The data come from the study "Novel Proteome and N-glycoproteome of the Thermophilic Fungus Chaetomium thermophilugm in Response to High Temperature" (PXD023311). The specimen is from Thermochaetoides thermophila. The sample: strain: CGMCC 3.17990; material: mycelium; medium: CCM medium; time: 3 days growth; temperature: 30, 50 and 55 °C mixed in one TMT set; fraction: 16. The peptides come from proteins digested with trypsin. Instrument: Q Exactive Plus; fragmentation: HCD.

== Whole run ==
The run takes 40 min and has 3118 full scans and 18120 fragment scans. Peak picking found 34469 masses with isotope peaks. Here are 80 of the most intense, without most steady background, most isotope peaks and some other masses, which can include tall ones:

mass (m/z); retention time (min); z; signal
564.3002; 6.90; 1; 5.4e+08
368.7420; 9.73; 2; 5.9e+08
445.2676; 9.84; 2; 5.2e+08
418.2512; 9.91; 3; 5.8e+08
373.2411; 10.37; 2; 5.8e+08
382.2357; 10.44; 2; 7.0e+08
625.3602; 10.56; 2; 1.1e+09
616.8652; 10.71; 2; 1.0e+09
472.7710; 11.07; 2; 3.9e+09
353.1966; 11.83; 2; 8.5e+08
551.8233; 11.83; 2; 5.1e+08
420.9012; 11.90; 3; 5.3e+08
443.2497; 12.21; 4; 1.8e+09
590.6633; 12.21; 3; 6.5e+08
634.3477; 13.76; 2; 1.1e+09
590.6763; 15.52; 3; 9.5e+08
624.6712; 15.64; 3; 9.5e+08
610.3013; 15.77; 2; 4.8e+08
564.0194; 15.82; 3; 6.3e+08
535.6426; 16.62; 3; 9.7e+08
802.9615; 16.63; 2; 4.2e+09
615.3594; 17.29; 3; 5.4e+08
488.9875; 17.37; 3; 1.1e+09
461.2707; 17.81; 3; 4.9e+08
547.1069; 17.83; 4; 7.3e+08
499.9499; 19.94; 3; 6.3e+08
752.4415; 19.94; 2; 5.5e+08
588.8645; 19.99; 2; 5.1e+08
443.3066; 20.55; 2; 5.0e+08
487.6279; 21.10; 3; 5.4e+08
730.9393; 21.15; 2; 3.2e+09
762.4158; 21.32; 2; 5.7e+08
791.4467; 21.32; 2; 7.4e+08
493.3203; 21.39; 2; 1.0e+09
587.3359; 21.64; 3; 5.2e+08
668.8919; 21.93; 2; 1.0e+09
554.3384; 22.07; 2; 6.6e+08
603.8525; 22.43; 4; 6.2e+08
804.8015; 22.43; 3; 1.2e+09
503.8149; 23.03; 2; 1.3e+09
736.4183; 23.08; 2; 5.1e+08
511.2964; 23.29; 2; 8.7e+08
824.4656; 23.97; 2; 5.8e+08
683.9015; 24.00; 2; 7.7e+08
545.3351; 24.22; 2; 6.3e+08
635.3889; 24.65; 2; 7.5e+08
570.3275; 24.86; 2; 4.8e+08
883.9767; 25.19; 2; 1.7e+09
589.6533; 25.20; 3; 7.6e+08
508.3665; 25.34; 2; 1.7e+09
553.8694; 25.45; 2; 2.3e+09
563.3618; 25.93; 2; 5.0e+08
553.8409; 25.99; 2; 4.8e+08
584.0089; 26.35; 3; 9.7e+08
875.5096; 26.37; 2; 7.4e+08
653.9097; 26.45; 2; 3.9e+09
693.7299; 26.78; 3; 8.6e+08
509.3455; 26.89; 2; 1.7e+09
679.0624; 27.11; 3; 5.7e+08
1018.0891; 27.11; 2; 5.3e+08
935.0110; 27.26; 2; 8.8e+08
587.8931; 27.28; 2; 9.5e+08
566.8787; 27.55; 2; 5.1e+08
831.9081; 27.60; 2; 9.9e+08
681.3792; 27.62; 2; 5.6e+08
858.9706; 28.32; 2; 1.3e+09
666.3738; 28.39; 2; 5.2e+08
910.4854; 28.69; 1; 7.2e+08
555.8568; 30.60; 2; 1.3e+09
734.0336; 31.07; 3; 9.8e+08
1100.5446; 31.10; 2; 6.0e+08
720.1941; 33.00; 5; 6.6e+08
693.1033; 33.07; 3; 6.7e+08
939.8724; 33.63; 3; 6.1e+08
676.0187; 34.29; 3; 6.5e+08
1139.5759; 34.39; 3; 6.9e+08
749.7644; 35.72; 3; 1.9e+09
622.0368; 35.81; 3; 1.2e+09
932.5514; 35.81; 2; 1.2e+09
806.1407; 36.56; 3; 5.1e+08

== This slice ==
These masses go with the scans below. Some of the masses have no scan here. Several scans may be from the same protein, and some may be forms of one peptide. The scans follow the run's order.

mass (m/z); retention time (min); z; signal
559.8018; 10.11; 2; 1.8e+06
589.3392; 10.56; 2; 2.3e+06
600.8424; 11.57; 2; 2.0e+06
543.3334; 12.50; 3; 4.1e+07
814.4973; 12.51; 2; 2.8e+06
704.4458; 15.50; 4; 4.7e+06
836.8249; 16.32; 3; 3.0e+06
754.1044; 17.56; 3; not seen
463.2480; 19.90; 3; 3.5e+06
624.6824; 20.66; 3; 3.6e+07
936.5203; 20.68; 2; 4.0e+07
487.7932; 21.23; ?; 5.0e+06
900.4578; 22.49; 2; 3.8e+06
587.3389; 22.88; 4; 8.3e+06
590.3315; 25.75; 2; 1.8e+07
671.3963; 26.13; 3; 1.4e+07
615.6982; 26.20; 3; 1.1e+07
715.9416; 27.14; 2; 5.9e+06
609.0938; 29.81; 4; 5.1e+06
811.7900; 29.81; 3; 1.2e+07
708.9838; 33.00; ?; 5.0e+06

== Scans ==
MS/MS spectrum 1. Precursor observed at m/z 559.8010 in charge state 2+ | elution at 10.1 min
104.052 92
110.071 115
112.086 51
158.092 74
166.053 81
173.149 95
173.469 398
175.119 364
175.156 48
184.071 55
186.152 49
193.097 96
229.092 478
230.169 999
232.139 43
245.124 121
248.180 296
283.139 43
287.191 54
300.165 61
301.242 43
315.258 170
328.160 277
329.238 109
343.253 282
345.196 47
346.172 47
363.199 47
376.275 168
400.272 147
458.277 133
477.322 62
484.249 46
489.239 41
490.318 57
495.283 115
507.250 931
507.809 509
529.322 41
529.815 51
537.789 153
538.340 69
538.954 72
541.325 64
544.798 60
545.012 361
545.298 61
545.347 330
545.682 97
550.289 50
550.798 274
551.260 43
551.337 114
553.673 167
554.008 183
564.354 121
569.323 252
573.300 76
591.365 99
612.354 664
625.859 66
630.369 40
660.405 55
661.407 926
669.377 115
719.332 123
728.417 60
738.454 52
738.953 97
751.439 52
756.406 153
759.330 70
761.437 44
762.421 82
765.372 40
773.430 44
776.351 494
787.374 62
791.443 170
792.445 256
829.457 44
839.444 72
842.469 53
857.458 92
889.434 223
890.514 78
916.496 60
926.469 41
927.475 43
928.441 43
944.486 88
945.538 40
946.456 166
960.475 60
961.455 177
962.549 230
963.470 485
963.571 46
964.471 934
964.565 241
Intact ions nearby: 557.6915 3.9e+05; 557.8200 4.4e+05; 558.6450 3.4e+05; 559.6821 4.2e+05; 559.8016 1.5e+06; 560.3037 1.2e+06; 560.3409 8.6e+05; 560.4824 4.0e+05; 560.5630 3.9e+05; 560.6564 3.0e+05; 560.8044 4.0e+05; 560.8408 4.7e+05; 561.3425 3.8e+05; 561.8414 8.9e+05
Assigned peaks: y1 +R 175.119, y3 +TS 363.199, y5 +GS 507.250, y7 +PD 719.332, y8 +G 776.351, b1 +[TMT6plex]-L 343.253, b2 +G 400.272, b4 +PD 612.354, b5 +G 669.377, b6 +S 756.406, b7 +T 857.458, b8 +S 944.486, y1-17 158.092, y2-17 245.124, y3-17 346.172, y5-18 489.239, y8-17 759.330, b7-18 839.444, b8-18 926.469, a1 315.258, a6 728.417, a7 829.457, a8 916.496, precursor-18^2+ 550.798, immonium R-17 112.086, intact tag 230.169, b8-18 isotope 927.475
Best hit: [TMT6plex]-LGPDGSTSR
Reliability: 99%
Other possibilities: none in contention
Source protein: Putative nickel ion binding protein (CTHT_0052930, G0SDT5, Chaetomium thermophilum)

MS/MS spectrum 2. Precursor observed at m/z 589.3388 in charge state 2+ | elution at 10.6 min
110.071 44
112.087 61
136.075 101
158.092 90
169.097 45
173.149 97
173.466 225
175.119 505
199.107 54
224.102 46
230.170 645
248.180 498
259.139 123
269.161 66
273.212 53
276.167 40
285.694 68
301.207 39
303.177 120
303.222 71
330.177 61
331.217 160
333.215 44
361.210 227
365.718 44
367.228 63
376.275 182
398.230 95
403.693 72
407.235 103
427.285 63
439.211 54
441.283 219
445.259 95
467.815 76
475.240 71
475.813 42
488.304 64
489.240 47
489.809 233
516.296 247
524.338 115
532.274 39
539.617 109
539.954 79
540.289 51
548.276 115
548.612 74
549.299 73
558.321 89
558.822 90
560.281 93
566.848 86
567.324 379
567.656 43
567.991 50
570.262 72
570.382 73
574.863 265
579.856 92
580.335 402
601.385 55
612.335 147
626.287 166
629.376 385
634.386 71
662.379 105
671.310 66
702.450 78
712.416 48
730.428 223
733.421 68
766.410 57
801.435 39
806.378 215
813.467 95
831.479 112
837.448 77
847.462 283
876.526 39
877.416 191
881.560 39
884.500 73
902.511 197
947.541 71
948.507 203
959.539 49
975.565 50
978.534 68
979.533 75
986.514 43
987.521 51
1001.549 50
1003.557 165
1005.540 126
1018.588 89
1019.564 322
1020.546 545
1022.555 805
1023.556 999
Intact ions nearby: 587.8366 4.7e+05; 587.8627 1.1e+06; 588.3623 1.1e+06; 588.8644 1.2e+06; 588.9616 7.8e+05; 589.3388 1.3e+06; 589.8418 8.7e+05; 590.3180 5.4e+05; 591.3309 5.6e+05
Assigned peaks: y1 +R 175.119, y2 +T 276.167, y5 +TTA 549.299, y6 +I 662.379, y7 +A 733.421, y8 +N 847.462, b1 +[TMT6plex]-T 331.217, b2 +N 445.259, b3 +A 516.296, b4 +I 629.376, b5 +T 730.428, b6 +T 831.479, b7 +A 902.511, b8 +T 1003.557, y1-17 158.092, y2-17 259.139, y3-17 330.177, y5-17 532.274, b5-18 712.416, b6-18 813.467, b7-18 884.500, a1 303.222, a3 488.304, a4 601.385, a8 975.565, precursor-18^2+ 580.335, immonium R-17 112.087, intact tag 230.170
Best hit: [TMT6plex]-TNAITTATR
Reliability: 99%
Other possibilities: none in contention
Source protein: pH-response regulator protein palC (CTHT_0057520, G0SCK1, Chaetomium thermophilum)

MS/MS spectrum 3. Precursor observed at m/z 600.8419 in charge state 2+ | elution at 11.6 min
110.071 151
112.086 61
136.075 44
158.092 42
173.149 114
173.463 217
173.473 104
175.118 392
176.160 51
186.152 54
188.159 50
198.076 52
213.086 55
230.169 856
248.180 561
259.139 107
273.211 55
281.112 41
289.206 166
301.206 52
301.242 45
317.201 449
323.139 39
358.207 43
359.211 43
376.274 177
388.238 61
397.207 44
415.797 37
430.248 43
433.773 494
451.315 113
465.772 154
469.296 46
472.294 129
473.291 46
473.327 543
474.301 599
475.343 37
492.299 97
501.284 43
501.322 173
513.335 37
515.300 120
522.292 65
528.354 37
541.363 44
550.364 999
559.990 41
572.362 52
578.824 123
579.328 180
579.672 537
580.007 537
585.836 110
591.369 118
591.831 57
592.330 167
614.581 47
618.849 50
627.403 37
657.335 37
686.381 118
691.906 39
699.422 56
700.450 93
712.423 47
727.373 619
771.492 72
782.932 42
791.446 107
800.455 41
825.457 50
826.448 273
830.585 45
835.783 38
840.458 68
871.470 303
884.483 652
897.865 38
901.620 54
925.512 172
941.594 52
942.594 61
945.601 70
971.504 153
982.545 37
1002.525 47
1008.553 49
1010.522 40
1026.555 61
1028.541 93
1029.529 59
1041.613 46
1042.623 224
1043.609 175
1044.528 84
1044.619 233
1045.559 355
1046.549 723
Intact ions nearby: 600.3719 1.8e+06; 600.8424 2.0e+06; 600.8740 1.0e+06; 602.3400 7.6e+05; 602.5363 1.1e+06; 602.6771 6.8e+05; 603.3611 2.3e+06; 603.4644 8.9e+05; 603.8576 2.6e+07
Assigned peaks: y1 +R 175.118, y4 +VVT 474.301, y6 +PD 686.381, y8 +PT 884.483, b1 +[TMT6plex]-S 317.201, b3 +PT 515.300, b5 +PD 727.373, b6 +V 826.448, b7 +V 925.512, b8 +T 1026.555, y1-17 158.092, y2-17 259.139, y3-17 358.207, b8-18 1008.553, a1 289.206, precursor-18^2+ 591.831, precursor-17^2+ 592.330, immonium R-17 112.086, intact tag 230.169
Best hit: [TMT6plex]-SPTPDVVTR
Reliability: 98%
Other possibilities: none in contention
Source protein: Putative nickel ion binding protein (CTHT_0052930, G0SDT5, Chaetomium thermophilum)

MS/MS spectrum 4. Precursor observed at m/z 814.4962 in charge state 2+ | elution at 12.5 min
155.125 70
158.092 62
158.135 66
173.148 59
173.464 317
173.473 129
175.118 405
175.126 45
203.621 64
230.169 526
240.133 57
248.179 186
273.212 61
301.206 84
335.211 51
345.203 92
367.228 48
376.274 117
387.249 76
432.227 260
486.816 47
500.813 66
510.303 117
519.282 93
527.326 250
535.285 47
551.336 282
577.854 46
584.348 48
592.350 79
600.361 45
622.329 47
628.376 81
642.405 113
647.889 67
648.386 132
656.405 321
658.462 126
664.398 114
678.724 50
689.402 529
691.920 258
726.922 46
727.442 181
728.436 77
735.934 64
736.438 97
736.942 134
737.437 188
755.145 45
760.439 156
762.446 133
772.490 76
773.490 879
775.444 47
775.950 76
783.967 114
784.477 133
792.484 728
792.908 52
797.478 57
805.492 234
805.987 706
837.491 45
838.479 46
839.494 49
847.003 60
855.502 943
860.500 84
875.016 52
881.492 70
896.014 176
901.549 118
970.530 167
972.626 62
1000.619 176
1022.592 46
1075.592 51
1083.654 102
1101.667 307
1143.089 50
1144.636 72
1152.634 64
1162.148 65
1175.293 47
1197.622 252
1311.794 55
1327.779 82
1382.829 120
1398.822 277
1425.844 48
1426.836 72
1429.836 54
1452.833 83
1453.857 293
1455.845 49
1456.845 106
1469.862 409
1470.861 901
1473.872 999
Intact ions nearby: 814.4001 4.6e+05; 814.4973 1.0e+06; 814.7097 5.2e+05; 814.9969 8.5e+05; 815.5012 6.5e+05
Assigned peaks: y1 +R 175.118, y5 527.326, y6 +T 628.376, y7 +V 727.442, y8 +Q 855.502, y9 +D 970.530, y10 +K[TMT6plex] 1327.779, y10^2+ 664.398, b1 +[TMT6plex]-A 301.206, b2 +K[TMT6plex] 658.462, b3 +D 773.490, b4 +Q 901.549, b5 +V 1000.619, b5^2+ 500.813, b6 +T 1101.667, b6^2+ 551.336, b8 +PL 1311.794, b8^2+ 656.405, b9 +A 1382.829, b9^2+ 691.920, b10 +A 1453.857, y1-17 158.092, y5-17 510.303, y8-18 837.491, y8-17 838.479, b6-18 1083.654, b8-17^2+ 647.889, a1 273.212, a5 972.626, precursor-18^2+ 805.492, precursor-17^2+ 805.987, intact tag 230.169
Best hit: [TMT6plex]-AK[TMT6plex]DQVTPLAAR
Reliability: 99%
Other possibilities: none in contention
Source protein: Ergosterol biosynthetic protein 28 (CTHT_0036250, G0S7B4, Chaetomium thermophilum)

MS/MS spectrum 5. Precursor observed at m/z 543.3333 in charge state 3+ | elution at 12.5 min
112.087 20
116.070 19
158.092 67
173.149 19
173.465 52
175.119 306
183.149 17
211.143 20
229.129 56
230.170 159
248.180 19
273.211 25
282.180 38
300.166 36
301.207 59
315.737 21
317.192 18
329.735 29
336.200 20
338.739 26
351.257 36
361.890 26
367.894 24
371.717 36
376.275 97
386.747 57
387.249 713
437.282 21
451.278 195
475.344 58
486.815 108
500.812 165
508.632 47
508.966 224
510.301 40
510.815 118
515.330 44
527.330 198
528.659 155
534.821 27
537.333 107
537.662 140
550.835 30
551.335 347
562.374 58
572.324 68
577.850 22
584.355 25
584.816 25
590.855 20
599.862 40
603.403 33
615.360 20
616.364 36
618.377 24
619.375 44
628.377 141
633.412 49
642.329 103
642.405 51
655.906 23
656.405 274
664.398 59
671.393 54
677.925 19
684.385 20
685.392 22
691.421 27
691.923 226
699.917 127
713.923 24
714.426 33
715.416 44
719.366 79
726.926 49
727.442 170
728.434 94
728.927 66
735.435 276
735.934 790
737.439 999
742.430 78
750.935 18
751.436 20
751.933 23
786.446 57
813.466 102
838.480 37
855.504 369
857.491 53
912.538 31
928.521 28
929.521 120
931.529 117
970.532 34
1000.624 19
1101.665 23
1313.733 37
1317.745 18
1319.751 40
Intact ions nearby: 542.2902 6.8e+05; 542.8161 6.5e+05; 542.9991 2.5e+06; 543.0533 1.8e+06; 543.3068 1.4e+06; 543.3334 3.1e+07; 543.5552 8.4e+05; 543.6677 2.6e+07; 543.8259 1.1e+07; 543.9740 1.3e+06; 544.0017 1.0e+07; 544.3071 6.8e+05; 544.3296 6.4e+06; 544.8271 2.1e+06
Same neutral mass as scan 4, at another charge and at about the same time. Recurring here: scan 4's b9^2+, y1, y5, y6, y7, y8, y9 and y10^2+.
Assigned peaks: y1 +R 175.119, y3 +AA 317.192, y5 +PL 527.330, y6 +T 628.377, y7 +V 727.442, y8 +Q 855.504, y9 +D 970.532, y10^2+ +K[TMT6plex] 664.398, b1 +[TMT6plex]-A 301.207, b2^2+ +K[TMT6plex] 329.735, b3^2+ +D 387.249, b4^2+ +Q 451.278, b5 +V 1000.624, b5^2+ 500.812, b6 +T 1101.665, b6^2+ 551.335, b7^2+ +P 599.862, b8^2+ +L 656.405, b9^2+ +A 691.923, y1-17 158.092, y2-17 229.129, y3-17 300.166, y5-17 510.301, y8-17 838.480, b7-18^2+ 590.855, a1 273.211, precursor-18^3+ 537.333, precursor-17^3+ 537.662, internal PL-28 183.149, internal PL 211.143, internal PLA 282.180, immonium R-17 112.087, intact tag 230.170
Best hit: [TMT6plex]-AK[TMT6plex]DQVTPLAAR
Reliability: 99%
Other possibilities: none in contention
Source protein: Ergosterol biosynthetic protein 28 (CTHT_0036250, G0S7B4, Chaetomium thermophilum)
Probable co-eluting peptide: [TMT6plex]-AAAEVAAVR [z=2] - y5 515.330, b4 572.324, b5 671.393, b6 742.430, y8 786.446, b7 813.466, b8 912.538

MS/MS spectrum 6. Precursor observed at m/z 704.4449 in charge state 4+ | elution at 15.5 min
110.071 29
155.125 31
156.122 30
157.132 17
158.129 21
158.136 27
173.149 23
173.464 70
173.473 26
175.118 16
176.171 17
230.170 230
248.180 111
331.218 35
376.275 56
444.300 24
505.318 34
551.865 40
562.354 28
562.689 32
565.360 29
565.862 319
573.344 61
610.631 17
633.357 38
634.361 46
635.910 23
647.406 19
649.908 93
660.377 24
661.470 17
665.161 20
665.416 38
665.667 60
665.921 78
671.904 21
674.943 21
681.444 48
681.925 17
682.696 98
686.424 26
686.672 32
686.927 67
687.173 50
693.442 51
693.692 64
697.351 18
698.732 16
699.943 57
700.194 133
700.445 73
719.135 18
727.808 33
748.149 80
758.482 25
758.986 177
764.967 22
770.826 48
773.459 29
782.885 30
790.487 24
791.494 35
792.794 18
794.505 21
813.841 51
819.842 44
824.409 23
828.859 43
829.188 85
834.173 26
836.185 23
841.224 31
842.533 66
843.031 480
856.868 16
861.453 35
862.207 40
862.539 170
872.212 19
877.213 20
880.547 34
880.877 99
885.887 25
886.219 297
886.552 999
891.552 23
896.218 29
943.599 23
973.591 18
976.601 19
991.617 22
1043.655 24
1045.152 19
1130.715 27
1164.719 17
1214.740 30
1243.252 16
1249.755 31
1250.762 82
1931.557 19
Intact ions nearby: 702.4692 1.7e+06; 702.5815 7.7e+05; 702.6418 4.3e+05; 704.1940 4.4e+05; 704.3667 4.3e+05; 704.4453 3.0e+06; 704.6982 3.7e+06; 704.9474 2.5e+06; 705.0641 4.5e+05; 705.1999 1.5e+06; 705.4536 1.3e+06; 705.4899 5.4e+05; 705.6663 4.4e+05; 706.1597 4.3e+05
Assigned peaks: y1 +K[TMT6plex] 376.275, y2 +E 505.318, y3 +E 634.361, y4 +K[TMT6plex] 991.617, y5^2+ +K[TMT6plex] 674.943, y7^2+ +PA 758.986, y8^2+ +A 794.505, y9^2+ +P 843.031, y9^3+ 562.354, y10^3+ +K[TMT6plex] 681.444, y11^3+ +L 719.135, y12^3+ +S 748.149, y14^3+ +LE 828.859, b1 +[TMT6plex]-T 331.218, b2 +L 444.300, b3 +E 573.344, b4 +S 660.377, b5 +L 773.459, b6 +K[TMT6plex] 1130.715, b6^2+ 565.862, b8^2+ +PA 649.908, b12^3+ 727.808, b13^3+ +E 770.826, b14^3+ +E 813.841, precursor-18^4+ 699.943, precursor-17^4+ 700.194, intact tag 230.170, y9^3+ isotope 562.689, precursor-17^4+ isotope 700.445, y14^3+ isotope 829.188
Best hit: [TMT6plex]-TLESLK[TMT6plex]PAPAK[TMT6plex]K[TMT6plex]EEK[TMT6plex]
Reliability: 99%
Other possibilities: none in contention
Source protein: Meiotic expression up-regulated protein 6 PH domain-containing protein (CTHT_0073550, G0SHV9, Chaetomium thermophilum)

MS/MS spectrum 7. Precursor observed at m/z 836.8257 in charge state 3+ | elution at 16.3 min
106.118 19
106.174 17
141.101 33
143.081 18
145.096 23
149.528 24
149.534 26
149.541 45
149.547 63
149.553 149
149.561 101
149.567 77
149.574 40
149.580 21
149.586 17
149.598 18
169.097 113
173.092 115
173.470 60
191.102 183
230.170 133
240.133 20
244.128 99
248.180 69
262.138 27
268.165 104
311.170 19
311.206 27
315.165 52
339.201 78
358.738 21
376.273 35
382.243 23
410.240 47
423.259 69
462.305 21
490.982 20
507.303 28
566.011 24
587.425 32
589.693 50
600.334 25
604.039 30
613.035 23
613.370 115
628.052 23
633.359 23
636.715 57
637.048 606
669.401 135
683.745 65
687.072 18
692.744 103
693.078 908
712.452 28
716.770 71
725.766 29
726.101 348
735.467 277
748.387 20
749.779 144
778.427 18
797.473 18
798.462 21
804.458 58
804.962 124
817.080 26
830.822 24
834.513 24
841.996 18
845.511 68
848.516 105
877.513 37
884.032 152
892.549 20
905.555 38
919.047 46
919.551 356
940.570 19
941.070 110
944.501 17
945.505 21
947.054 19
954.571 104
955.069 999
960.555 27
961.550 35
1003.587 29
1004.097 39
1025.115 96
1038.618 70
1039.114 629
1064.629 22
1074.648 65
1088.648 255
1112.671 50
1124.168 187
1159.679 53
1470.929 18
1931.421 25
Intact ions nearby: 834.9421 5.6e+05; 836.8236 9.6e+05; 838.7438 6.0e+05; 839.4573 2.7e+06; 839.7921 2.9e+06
Assigned peaks: y2 +TA 191.102, y3 +A 262.138, y7 600.334, b1 +[TMT6plex]-K[TMT6plex] 587.425, b2^2+ +E 358.738, b3 +E 845.511, b3^2+ 423.259, b5^2+ +PA 507.303, b6 +V 1112.671, b7^2+ +K[TMT6plex] 735.467, b9^2+ +PE 848.516, b10^2+ +A 884.032, b11^2+ +A 919.551, b12^2+ +A 955.069, b13^2+ +P 1003.587, b14^2+ +A 1039.114, b15^2+ +V 1088.648, b16^2+ +A 1124.168, b17^2+ +A 1159.679, y2-18 173.092, y3-18 244.128, y4-18 315.165, precursor-18^3+ 830.822, internal PA-28 141.101, internal AA 143.081, internal PA 169.097, internal AAP 240.133, internal PAV 268.165, internal AAAP 311.170, internal APAV 339.201, internal PAVAA 410.240, intact tag 230.170, b13^2+ isotope 1004.097
Best hit: [TMT6plex]-K[TMT6plex]EEPAVK[TMT6plex]PEAAAPAVAATA
Reliability: 99%
Other possibilities: none in contention
Source protein: Meiotic expression up-regulated protein 6 PH domain-containing protein (CTHT_0073550, G0SHV9, Chaetomium thermophilum)

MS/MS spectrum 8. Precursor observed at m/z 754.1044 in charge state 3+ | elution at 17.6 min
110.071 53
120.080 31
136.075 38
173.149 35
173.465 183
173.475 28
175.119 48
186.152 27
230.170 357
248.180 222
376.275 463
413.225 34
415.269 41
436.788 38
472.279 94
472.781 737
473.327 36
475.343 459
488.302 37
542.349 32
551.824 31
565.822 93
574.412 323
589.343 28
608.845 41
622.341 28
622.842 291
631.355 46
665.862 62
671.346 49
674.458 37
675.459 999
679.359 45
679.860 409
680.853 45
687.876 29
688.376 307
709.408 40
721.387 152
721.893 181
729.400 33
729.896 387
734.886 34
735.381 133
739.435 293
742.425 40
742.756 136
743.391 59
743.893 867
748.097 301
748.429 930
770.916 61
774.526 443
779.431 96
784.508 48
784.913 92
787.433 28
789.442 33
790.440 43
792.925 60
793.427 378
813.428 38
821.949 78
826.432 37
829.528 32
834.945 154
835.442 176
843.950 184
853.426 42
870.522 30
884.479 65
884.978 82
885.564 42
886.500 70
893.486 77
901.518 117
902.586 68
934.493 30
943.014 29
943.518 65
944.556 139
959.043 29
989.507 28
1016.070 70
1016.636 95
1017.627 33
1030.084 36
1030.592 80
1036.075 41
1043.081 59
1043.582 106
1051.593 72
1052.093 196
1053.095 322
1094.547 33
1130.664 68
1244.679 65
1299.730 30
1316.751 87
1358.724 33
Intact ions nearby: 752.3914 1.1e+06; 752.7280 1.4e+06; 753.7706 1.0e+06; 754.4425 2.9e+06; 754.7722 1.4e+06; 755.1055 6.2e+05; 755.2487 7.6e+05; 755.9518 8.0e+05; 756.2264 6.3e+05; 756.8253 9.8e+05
Assigned peaks: y1 +K[TMT6plex] 376.275, y2 +V 475.343, y3 +V 574.412, y4 +T 675.459, y5 +V 774.526, y6 +Q 902.586, y7 +N 1016.636, y8 +N 1130.664, y9 +W 1316.751, y12^2+ +K[TMT6plex]QD 959.043, b3 +[TMT6plex]-NK[TMT6plex]Q 829.528, b3^2+ 415.269, b4 +D 944.556, b4^2+ 472.781, b5^2+ +W 565.822, b6 +N 1244.679, b6^2+ 622.842, b7 +N 1358.724, b7^2+ 679.860, b8^2+ +Q 743.893, b9^2+ +V 793.427, b10^2+ +T 843.950, b11^2+ +V 893.486, b12^2+ +V 943.014, y6-17 885.564, y9-17 1299.730, b7-17^2+ 671.346, b8-18^2+ 734.886, b8-17^2+ 735.381, b9-17^2+ 784.913, b10-18^2+ 834.945, b10-17^2+ 835.442, b11-18^2+ 884.479, b11-17^2+ 884.978, precursor-18^3+ 748.097, precursor-17^3+ 748.429, internal K[TMT6plex]QDW 787.433, intact tag 230.170
Best hit: [TMT6plex]-NK[TMT6plex]QDWNNQVTVVK[TMT6plex]
Reliability: 99%
Other possibilities: none in contention
Source protein: Protein arginine N-methyltransferase (CTHT_0005770, G0RY83, Chaetomium thermophilum)

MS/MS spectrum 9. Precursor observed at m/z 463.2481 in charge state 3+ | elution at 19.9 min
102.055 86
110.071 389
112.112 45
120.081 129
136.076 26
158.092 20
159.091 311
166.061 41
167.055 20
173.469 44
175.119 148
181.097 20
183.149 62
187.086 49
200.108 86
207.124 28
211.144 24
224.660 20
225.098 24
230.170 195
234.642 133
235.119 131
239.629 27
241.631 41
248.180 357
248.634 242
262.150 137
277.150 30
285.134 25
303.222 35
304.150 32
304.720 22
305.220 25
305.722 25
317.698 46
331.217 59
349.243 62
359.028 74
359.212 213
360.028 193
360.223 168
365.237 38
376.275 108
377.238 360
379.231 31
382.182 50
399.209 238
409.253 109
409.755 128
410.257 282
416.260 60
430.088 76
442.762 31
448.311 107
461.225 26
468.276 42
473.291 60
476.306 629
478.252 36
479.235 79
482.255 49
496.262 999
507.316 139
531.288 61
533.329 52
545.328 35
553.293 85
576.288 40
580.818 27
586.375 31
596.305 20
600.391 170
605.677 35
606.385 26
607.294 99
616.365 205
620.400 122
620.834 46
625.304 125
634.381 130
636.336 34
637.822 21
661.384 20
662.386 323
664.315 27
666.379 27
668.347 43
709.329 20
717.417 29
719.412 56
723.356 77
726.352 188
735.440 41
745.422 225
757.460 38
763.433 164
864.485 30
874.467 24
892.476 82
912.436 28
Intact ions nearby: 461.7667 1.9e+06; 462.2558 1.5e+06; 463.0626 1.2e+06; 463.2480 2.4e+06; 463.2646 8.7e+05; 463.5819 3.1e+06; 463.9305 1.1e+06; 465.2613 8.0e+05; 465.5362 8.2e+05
Assigned peaks: y1 +R 175.119, y2 +S 262.150, y3 +H 399.209, y3^2+ 200.108, y4 +P 496.262, y4^2+ 248.634, y5 +E 625.304, y6 +T 726.352, y7 +W 912.436, b1 +[TMT6plex]-F 377.238, b2 +V 476.306, b3 +W 662.386, b4 +T 763.433, b5 +E 892.476, y1-17 158.092, y3-17 382.182, y4-18 478.252, y4-17 479.235, y4-18^2+ 239.629, y5-18 607.294, y5-18^2+ 304.150, y6-17 709.329, b4-18 745.422, b5-18 874.467, a1 349.243, a2 448.311, a4 735.440, a5 864.485, internal PH-28 207.124, internal HS 225.098, internal PH 235.119, immonium E 102.055, immonium H 110.071, immonium F 120.081, immonium W 159.091, intact tag 230.170
Best hit: [TMT6plex]-FVWTEPHSR
Reliability: 99%
Other possibilities: none in contention
Source protein: 60S ribosomal export protein NMD3 (NMD3, G0S488, Chaetomium thermophilum)

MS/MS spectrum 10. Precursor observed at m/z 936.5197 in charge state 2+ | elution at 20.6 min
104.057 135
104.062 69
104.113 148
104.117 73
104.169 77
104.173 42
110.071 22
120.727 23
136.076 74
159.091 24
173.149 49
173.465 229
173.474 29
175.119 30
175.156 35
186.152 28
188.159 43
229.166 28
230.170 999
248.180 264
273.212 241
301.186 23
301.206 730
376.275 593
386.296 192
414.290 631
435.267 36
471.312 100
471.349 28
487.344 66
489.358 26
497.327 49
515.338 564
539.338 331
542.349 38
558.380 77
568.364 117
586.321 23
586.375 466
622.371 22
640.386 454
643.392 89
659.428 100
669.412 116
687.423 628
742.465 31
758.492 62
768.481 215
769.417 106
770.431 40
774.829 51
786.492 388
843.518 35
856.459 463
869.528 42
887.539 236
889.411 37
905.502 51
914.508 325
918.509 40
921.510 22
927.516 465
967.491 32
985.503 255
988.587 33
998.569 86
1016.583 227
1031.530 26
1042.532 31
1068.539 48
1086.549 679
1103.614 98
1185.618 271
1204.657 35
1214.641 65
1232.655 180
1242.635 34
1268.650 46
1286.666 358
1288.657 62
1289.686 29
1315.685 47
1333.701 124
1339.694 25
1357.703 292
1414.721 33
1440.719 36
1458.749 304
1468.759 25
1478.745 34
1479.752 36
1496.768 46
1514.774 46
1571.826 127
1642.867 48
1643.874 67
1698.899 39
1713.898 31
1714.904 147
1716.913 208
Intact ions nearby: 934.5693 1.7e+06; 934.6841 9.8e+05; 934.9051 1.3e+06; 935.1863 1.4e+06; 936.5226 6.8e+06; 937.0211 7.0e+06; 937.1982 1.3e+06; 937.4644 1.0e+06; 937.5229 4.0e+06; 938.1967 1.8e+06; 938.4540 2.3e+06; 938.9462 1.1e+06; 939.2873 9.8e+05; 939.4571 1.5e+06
Assigned peaks: y1 +K[TMT6plex] 376.275, y2 +Y 539.338, y3 +T 640.386, y5 +SE 856.459, y6 +E 985.503, y7 +T 1086.549, y8 +V 1185.618, y9 +T 1286.666, y10 +A 1357.703, y11 +T 1458.749, y12 +L 1571.826, b1 +[TMT6plex]-A 301.206, b2 +L 414.290, b3 +T 515.338, b4 +A 586.375, b5 +T 687.423, b6 +V 786.492, b7 +T 887.539, b8 +E 1016.583, b9 +S 1103.614, b10 +E 1232.655, b11 +T 1333.701, b12 +Y 1496.768, y3-18 622.371, y6-18 967.491, y7-18 1068.539, y9-18 1268.650, y10-18 1339.694, b3-18 497.327, b4-18 568.364, b5-18 669.412, b6-18 768.481, b7-18 869.528, b8-18 998.569, b10-18 1214.641, b11-18 1315.685, b12-18 1478.745, a1 273.212, a2 386.296, a3 487.344, a4 558.380, a5 659.428, a6 758.492, a8 988.587, a10 1204.657, precursor-18^2+ 927.516, immonium Y 136.076, intact tag 230.170, b12-18 isotope 1479.752
Best hit: [TMT6plex]-ALTATVTESETYK[TMT6plex]
Reliability: 99%
Other possibilities: none in contention
Source protein: Meiotic expression up-regulated protein 6 PH domain-containing protein (CTHT_0073550, G0SHV9, Chaetomium thermophilum)

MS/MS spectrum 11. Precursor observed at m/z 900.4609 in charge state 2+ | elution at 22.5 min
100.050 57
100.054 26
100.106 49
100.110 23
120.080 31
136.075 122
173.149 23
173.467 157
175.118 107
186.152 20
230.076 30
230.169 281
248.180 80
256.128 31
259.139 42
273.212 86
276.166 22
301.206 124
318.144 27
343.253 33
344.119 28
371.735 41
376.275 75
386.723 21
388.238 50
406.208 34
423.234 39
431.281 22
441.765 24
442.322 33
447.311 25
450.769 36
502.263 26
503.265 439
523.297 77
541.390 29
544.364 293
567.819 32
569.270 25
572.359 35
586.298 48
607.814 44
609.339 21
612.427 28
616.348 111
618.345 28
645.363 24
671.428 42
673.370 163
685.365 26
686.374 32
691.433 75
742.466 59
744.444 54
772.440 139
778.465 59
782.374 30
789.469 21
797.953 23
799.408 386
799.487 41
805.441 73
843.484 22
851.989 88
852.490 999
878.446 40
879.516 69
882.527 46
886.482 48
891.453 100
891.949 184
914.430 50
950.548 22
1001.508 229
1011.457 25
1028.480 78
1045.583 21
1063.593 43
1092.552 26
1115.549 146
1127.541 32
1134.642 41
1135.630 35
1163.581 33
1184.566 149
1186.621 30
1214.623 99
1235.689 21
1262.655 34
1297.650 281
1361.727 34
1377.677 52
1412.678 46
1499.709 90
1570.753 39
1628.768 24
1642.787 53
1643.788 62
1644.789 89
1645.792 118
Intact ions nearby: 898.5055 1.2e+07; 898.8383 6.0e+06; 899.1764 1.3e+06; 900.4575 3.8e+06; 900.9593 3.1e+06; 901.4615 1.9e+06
Assigned peaks: y1 +R 175.118, y2 +T 276.166, y3 +F 423.234, y4 +Y 586.298, y5 +V 685.365, y6 +N 799.408, y7 +D 914.430, y8 +N 1028.480, y9 +V 1127.541, y10 +G 1184.566, y11 +L 1297.650, y12 +D 1412.678, y13 +S 1499.709, b1 +[TMT6plex]-A 301.206, b2 +S 388.238, b3 +D 503.265, b4 +L 616.348, b5 +G 673.370, b6 +V 772.440, b7 +N 886.482, b8 +D 1001.508, b9 +N 1115.549, b10 +V 1214.623, b11 +Y 1377.677, y2-17 259.139, y3-17 406.208, y4-17 569.270, y6-17 782.374, y8-17 1011.457, a1 273.212, a6 744.444, a10 1186.621, precursor-18^2+ 891.453, precursor-17^2+ 891.949, internal ND 230.076, internal NDN 344.119, immonium F 120.080, immonium Y 136.075, intact tag 230.169
Best hit: [TMT6plex]-ASDLGVNDNVYFTR
Reliability: 99%
Other possibilities: none in contention
Source protein: 60S ribosomal export protein NMD3 (NMD3, G0S488, Chaetomium thermophilum)

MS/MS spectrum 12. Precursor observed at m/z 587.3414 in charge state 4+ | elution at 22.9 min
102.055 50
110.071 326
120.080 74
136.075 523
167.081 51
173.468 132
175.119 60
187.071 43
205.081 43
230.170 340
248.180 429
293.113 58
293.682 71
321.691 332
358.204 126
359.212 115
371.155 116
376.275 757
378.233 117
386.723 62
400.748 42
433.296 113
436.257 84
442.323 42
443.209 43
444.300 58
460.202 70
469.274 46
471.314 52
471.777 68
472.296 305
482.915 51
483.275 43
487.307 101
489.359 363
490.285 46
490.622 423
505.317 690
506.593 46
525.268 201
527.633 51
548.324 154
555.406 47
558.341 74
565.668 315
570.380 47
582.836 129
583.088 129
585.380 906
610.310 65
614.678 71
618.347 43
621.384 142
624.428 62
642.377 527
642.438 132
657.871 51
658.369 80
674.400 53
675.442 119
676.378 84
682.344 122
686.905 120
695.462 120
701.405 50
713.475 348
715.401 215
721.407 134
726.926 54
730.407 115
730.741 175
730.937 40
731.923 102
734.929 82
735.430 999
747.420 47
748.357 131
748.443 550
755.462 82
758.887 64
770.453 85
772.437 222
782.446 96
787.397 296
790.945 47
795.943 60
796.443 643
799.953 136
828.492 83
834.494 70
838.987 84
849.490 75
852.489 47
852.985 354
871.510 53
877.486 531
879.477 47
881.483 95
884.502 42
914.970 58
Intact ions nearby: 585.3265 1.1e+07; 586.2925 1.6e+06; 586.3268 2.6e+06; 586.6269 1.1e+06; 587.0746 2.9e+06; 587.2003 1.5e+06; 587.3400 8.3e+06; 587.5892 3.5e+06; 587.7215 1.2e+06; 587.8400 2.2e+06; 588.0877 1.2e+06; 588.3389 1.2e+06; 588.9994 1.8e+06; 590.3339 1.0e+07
Assigned peaks: y1 +K[TMT6plex] 376.275, y2 +E 505.317, y3 +H 642.377, y3^2+ 321.691, y4 +L 755.462, y4^2+ 378.233, y5 +E 884.502, y6^2+ +K[TMT6plex] 621.384, y7^2+ +M 686.905, y8^2+ +P 735.430, y8^3+ 490.622, y9^2+ +E 799.953, y10^2+ +Y 881.483, b1 +[TMT6plex]-E 359.212, b2 +I 472.296, b3 +L 585.380, b4 +Y 748.443, b5 +E 877.486, b8^2+ +PMK[TMT6plex] 731.923, b9^2+ +E 796.443, b10^2+ +L 852.985, b11^3+ +H 614.678, y2-18 487.307, y9-18^2+ 790.945, a2 444.300, a5 849.490, precursor-18^4+ 582.836, precursor-17^4+ 583.088, internal YE 293.113, internal MK[TMT6plex]E 618.347, internal EPMK[TMT6plex] 715.401, immonium E 102.055, immonium H 110.071, immonium Y 136.075, intact tag 230.170
Best hit: [TMT6plex]-EILYEPMK[TMT6plex]ELHEK[TMT6plex]
Reliability: 90%
Other possibilities: none in contention
Source protein: Uncharacterized protein (CTHT_0063150, G0SEB4, Chaetomium thermophilum)

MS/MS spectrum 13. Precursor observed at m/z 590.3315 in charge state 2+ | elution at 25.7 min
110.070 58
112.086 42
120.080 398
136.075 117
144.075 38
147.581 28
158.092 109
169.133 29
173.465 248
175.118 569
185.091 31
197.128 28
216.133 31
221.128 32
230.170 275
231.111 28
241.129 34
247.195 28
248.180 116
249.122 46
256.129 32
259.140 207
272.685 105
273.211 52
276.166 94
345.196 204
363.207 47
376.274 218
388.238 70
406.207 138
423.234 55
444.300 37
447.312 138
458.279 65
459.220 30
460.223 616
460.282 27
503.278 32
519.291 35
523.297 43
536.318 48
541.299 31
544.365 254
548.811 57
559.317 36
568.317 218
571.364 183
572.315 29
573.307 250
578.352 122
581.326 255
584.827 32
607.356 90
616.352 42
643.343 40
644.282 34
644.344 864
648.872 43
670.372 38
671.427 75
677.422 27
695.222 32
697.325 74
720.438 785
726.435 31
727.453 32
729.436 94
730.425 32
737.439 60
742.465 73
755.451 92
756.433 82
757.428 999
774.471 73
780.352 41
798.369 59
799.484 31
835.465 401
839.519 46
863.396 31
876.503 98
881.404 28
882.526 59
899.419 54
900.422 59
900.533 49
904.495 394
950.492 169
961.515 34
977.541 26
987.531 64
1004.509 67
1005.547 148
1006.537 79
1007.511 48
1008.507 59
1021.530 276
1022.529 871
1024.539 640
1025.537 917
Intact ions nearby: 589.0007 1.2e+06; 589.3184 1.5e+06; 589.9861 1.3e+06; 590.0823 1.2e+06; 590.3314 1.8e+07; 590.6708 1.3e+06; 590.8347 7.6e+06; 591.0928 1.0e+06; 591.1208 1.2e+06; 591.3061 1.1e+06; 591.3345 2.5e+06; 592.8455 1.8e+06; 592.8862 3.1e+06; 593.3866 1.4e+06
Assigned peaks: y1 +R 175.118, y2 +T 276.166, y3 +F 423.234, y4 +L 536.318, y5 +A 607.356, y6 +L 720.438, y7 +D 835.465, b1 +[TMT6plex]-D 345.196, b2 +D 460.223, b3 +L 573.307, b4 +A 644.344, b5 +L 757.428, b6 +F 904.495, b7 +T 1005.547, y1-17 158.092, y2-17 259.140, y3-17 406.207, y4-17 519.291, b7-18 987.531, a4 616.352, a5 729.436, a6 876.503, a7 977.541, precursor-18^2+ 581.326, internal FT-28 221.128, internal FT-18 231.111, internal FT 249.122, immonium R-17 112.086, immonium F 120.080, intact tag 230.170
Best hit: [TMT6plex]-DDLALFTR
Reliability: 99%
Other possibilities: none in contention
Source protein: Ubiquitin-like 1-activating enzyme E1A (CTHT_0025850, G0S685, Chaetomium thermophilum)

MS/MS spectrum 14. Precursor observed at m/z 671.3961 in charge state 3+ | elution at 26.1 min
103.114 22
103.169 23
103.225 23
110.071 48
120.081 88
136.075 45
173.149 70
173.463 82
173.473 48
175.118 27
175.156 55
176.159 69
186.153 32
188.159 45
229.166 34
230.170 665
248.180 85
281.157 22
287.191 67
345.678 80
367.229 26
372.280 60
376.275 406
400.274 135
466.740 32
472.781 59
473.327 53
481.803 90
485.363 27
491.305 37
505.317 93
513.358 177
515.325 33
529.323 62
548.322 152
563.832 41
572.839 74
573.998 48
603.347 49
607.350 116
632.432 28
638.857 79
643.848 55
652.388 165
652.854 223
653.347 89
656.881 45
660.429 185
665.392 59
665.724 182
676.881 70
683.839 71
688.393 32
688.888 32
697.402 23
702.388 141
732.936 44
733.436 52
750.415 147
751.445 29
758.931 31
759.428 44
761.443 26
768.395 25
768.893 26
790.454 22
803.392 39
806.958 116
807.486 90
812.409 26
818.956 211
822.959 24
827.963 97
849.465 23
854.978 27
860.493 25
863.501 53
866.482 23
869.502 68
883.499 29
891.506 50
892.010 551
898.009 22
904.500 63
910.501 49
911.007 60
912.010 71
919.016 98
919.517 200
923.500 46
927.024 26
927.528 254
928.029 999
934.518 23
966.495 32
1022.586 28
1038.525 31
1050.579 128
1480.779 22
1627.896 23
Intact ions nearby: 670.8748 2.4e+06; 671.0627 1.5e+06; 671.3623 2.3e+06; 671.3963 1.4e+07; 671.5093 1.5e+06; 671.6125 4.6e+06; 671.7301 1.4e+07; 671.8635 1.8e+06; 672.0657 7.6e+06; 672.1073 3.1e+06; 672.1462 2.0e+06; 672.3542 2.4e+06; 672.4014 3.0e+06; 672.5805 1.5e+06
Assigned peaks: y1 +K[TMT6plex] 376.275, y2 +D[Carbamidomethyl] 548.322, y4^2+ +K[TMT6plex]G 481.803, y6^2+ +NE 603.347, y7^2+ +F 676.881, y8^2+ +F 750.415, y9^2+ +L 806.958, y10^2+ +L 863.501, b1 +[TMT6plex]-G 287.191, b2 +L 400.274, b3 +L 513.358, b4 +F 660.429, b7 +FNE 1050.579, b9^2+ +K[TMT6plex]G 732.936, b10^2+ +D[Carbamidomethyl] 818.956, y10-17^2+ 854.978, a2 372.280, a3 485.363, a4 632.432, a7 1022.586, precursor-18^3+ 665.392, precursor-17^3+ 665.724, immonium F 120.081, intact tag 230.170, b9^2+ isotope 733.436
Best hit: [TMT6plex]-GLLFFNEK[TMT6plex]GD[Carbamidomethyl]K[TMT6plex]
Reliability: 55%
Other possibilities: [TMT6plex]-GLLFFNE[Carbamidomethyl]K[TMT6plex]GDK[TMT6plex] (prob. 20%)
Source protein: Meiotic expression up-regulated protein 6 PH domain-containing protein (CTHT_0073550, G0SHV9, Chaetomium thermophilum), if the peptide is right

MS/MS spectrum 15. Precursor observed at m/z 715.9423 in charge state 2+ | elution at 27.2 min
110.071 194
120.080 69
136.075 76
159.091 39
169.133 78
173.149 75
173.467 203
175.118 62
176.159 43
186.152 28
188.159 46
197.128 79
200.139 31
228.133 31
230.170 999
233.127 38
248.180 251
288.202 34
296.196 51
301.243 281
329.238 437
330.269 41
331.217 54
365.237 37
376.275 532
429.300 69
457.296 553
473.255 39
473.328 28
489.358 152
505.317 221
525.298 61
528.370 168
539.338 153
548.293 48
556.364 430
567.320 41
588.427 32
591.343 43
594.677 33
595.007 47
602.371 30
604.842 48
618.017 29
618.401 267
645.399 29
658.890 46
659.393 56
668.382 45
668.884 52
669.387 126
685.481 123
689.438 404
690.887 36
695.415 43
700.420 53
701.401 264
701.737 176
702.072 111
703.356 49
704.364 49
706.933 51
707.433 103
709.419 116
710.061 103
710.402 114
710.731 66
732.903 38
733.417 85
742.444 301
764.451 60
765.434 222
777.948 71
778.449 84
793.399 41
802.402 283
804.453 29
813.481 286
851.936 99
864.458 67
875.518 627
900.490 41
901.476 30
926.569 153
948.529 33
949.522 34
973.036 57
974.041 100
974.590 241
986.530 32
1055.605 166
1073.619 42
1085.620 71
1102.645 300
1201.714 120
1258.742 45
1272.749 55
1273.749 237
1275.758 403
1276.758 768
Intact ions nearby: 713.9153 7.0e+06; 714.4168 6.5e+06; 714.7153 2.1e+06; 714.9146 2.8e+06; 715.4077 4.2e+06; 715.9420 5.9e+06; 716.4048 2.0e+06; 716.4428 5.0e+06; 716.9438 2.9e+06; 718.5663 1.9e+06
Assigned peaks: y1 +K[TMT6plex] 376.275, y2 +E 505.317, y3 +L 618.401, y4 +A 689.438, y5 +W 875.518, y6 +V 974.590, y7 +Q 1102.645, b1 +[TMT6plex]-V 329.238, b2 +Q 457.296, b3 +V 556.364, b4 +W 742.444, b5 +A 813.481, b6 +L 926.569, b7 +E 1055.605, y7-17 1085.620, b3-17 539.338, a1 301.243, a2 429.300, a3 528.370, precursor-18^2+ 706.933, precursor-17^2+ 707.433, internal QV-28 200.139, internal QV 228.133, immonium W 159.091, intact tag 230.170
Best hit: [TMT6plex]-VQVWALEK[TMT6plex]
Reliability: 99%
Other possibilities: none in contention
Source protein: Protein arginine N-methyltransferase (CTHT_0005770, G0RY83, Chaetomium thermophilum)

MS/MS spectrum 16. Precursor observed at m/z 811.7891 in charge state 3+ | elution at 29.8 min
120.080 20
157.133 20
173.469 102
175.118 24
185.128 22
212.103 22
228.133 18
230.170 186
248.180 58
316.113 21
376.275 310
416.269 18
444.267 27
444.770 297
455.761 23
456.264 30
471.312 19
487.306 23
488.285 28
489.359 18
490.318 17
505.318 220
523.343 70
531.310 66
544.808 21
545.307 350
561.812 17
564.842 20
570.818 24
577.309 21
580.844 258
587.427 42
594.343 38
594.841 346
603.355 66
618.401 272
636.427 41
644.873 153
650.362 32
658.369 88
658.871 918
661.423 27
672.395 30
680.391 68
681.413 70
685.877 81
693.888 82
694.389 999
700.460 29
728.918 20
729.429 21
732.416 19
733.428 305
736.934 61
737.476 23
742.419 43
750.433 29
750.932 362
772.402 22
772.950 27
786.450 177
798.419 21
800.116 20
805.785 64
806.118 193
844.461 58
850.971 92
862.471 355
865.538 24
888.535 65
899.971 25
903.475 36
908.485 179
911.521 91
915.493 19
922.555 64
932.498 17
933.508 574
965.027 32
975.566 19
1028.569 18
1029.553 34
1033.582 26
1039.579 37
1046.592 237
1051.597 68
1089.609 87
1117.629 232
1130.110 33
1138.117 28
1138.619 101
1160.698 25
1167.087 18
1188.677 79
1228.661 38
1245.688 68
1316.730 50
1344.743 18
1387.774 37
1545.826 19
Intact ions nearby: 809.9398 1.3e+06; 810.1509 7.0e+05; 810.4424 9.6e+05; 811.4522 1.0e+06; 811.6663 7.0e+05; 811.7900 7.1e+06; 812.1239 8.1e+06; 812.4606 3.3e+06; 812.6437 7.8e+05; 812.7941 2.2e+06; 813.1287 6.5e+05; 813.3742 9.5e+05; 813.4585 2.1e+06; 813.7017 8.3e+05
Assigned peaks: y1 +K[TMT6plex] 376.275, y2 +E 505.318, y3 +L 618.401, y4 +D 733.428, y5 +E 862.471, y6 +A 933.508, y7 +L 1046.592, y8 +A 1117.629, y9 +Q 1245.688, y12 +SNV 1545.826, b1 +[TMT6plex]-K[TMT6plex] 587.427, b3 +WD 888.535, b3^2+ 444.770, b4 +S 975.566, b4^2+ 488.285, b5 +N 1089.609, b5^2+ 545.307, b6 +V 1188.677, b6^2+ 594.841, b7 +Q 1316.730, b7^2+ 658.871, b8 +A 1387.774, b8^2+ 694.389, b9^2+ +L 750.932, b10^2+ +A 786.450, b11^2+ +E 850.971, b12^2+ +D 908.485, b13^2+ +L 965.027, b14^2+ +E 1029.553, y2-18 487.306, y5-18 844.461, y6-18 915.493, y9-17 1228.661, b7-17^2+ 650.362, b8-17^2+ 685.877, b9-17^2+ 742.419, b12-17^2+ 899.971, precursor-18^3+ 805.785, precursor-17^3+ 806.118, internal AL-28 157.133, internal AL 185.128, internal VQ 228.133, internal AED 316.113, intact tag 230.170
Best hit: [TMT6plex]-K[TMT6plex]WDSNVQALAEDLEK[TMT6plex]
Reliability: 99%
Other possibilities: none in contention
Source protein: COP9 signalosome complex subunit 4 (CTHT_0003680, G0RZP3, Chaetomium thermophilum)

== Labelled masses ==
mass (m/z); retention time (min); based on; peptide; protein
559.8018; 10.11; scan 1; [TMT6plex]-LGPDGSTSR; Putative nickel ion binding protein (G0SDT5)
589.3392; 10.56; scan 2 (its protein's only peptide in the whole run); [TMT6plex]-TNAITTATR; pH-response regulator protein palC (G0SCK1) (rests on one peptide)
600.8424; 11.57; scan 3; [TMT6plex]-SPTPDVVTR; Putative nickel ion binding protein (G0SDT5)
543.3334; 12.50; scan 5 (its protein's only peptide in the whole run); [TMT6plex]-AK[TMT6plex]DQVTPLAAR; Ergosterol biosynthetic protein 28 (G0S7B4) (rests on one peptide)
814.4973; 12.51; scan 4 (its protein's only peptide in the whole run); [TMT6plex]-AK[TMT6plex]DQVTPLAAR; Ergosterol biosynthetic protein 28 (G0S7B4) (rests on one peptide)
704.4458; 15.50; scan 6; [TMT6plex]-TLESLK[TMT6plex]PAPAK[TMT6plex]K[TMT6plex]EEK[TMT6plex]; Meiotic expression up-regulated protein 6 PH domain-containing protein (G0SHV9)
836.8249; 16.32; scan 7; [TMT6plex]-K[TMT6plex]EEPAVK[TMT6plex]PEAAAPAVAATA; Meiotic expression up-regulated protein 6 PH domain-containing protein (G0SHV9)
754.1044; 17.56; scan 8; [TMT6plex]-NK[TMT6plex]QDWNNQVTVVK[TMT6plex]; Protein arginine N-methyltransferase (G0RY83)
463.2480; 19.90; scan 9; [TMT6plex]-FVWTEPHSR; NMD3
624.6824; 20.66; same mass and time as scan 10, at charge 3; [TMT6plex]-ALTATVTESETYK[TMT6plex]; Meiotic expression up-regulated protein 6 PH domain-containing protein (G0SHV9)
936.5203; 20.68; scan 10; [TMT6plex]-ALTATVTESETYK[TMT6plex]; Meiotic expression up-regulated protein 6 PH domain-containing protein (G0SHV9)
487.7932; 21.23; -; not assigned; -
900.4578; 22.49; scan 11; [TMT6plex]-ASDLGVNDNVYFTR; NMD3
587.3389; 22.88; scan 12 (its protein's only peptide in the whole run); [TMT6plex]-EILYEPMK[TMT6plex]ELHEK[TMT6plex]; Uncharacterized protein (G0SEB4) (rests on one peptide)
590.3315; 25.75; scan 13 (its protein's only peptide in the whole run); [TMT6plex]-DDLALFTR; Ubiquitin-like 1-activating enzyme E1A (G0S685) (rests on one peptide)
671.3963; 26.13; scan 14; [TMT6plex]-GLLFFNEK[TMT6plex]GD[Carbamidomethyl]K[TMT6plex] (uncertain); Meiotic expression up-regulated protein 6 PH domain-containing protein (G0SHV9), if the peptide is right
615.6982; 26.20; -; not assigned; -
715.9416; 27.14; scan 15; [TMT6plex]-VQVWALEK[TMT6plex]; Protein arginine N-methyltransferase (G0RY83)
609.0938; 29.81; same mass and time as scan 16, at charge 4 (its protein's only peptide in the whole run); [TMT6plex]-K[TMT6plex]WDSNVQALAEDLEK[TMT6plex]; COP9 signalosome complex subunit 4 (G0RZP3) (rests on one peptide)
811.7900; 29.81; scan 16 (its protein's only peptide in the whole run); [TMT6plex]-K[TMT6plex]WDSNVQALAEDLEK[TMT6plex]; COP9 signalosome complex subunit 4 (G0RZP3) (rests on one peptide)
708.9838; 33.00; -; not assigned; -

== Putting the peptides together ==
- Scans 1 and 3: 2 peptides of Putative nickel ion binding protein (CTHT_0052930, G0SDT5, Chaetomium thermophilum). These scans cover residues 21-29 and 95-103 of its 332 residues.
- Scans 6, 7 and 10: 3 peptides of Meiotic expression up-regulated protein 6 PH domain-containing protein (CTHT_0073550, G0SHV9, Chaetomium thermophilum). These scans cover residues 203-215, 217-231 and 560-578 of its 578 residues. Scan 14 may belong here too.
- Scans 8 and 15: 2 peptides of Protein arginine N-methyltransferase (CTHT_0005770, G0RY83, Chaetomium thermophilum). These scans cover residues 476-483 and 495-507 of its 793 residues.
- Scans 9 and 11: 2 peptides of 60S ribosomal export protein NMD3 (NMD3, G0S488, Chaetomium thermophilum). These scans cover residues 108-116 and 349-362 of its 518 residues.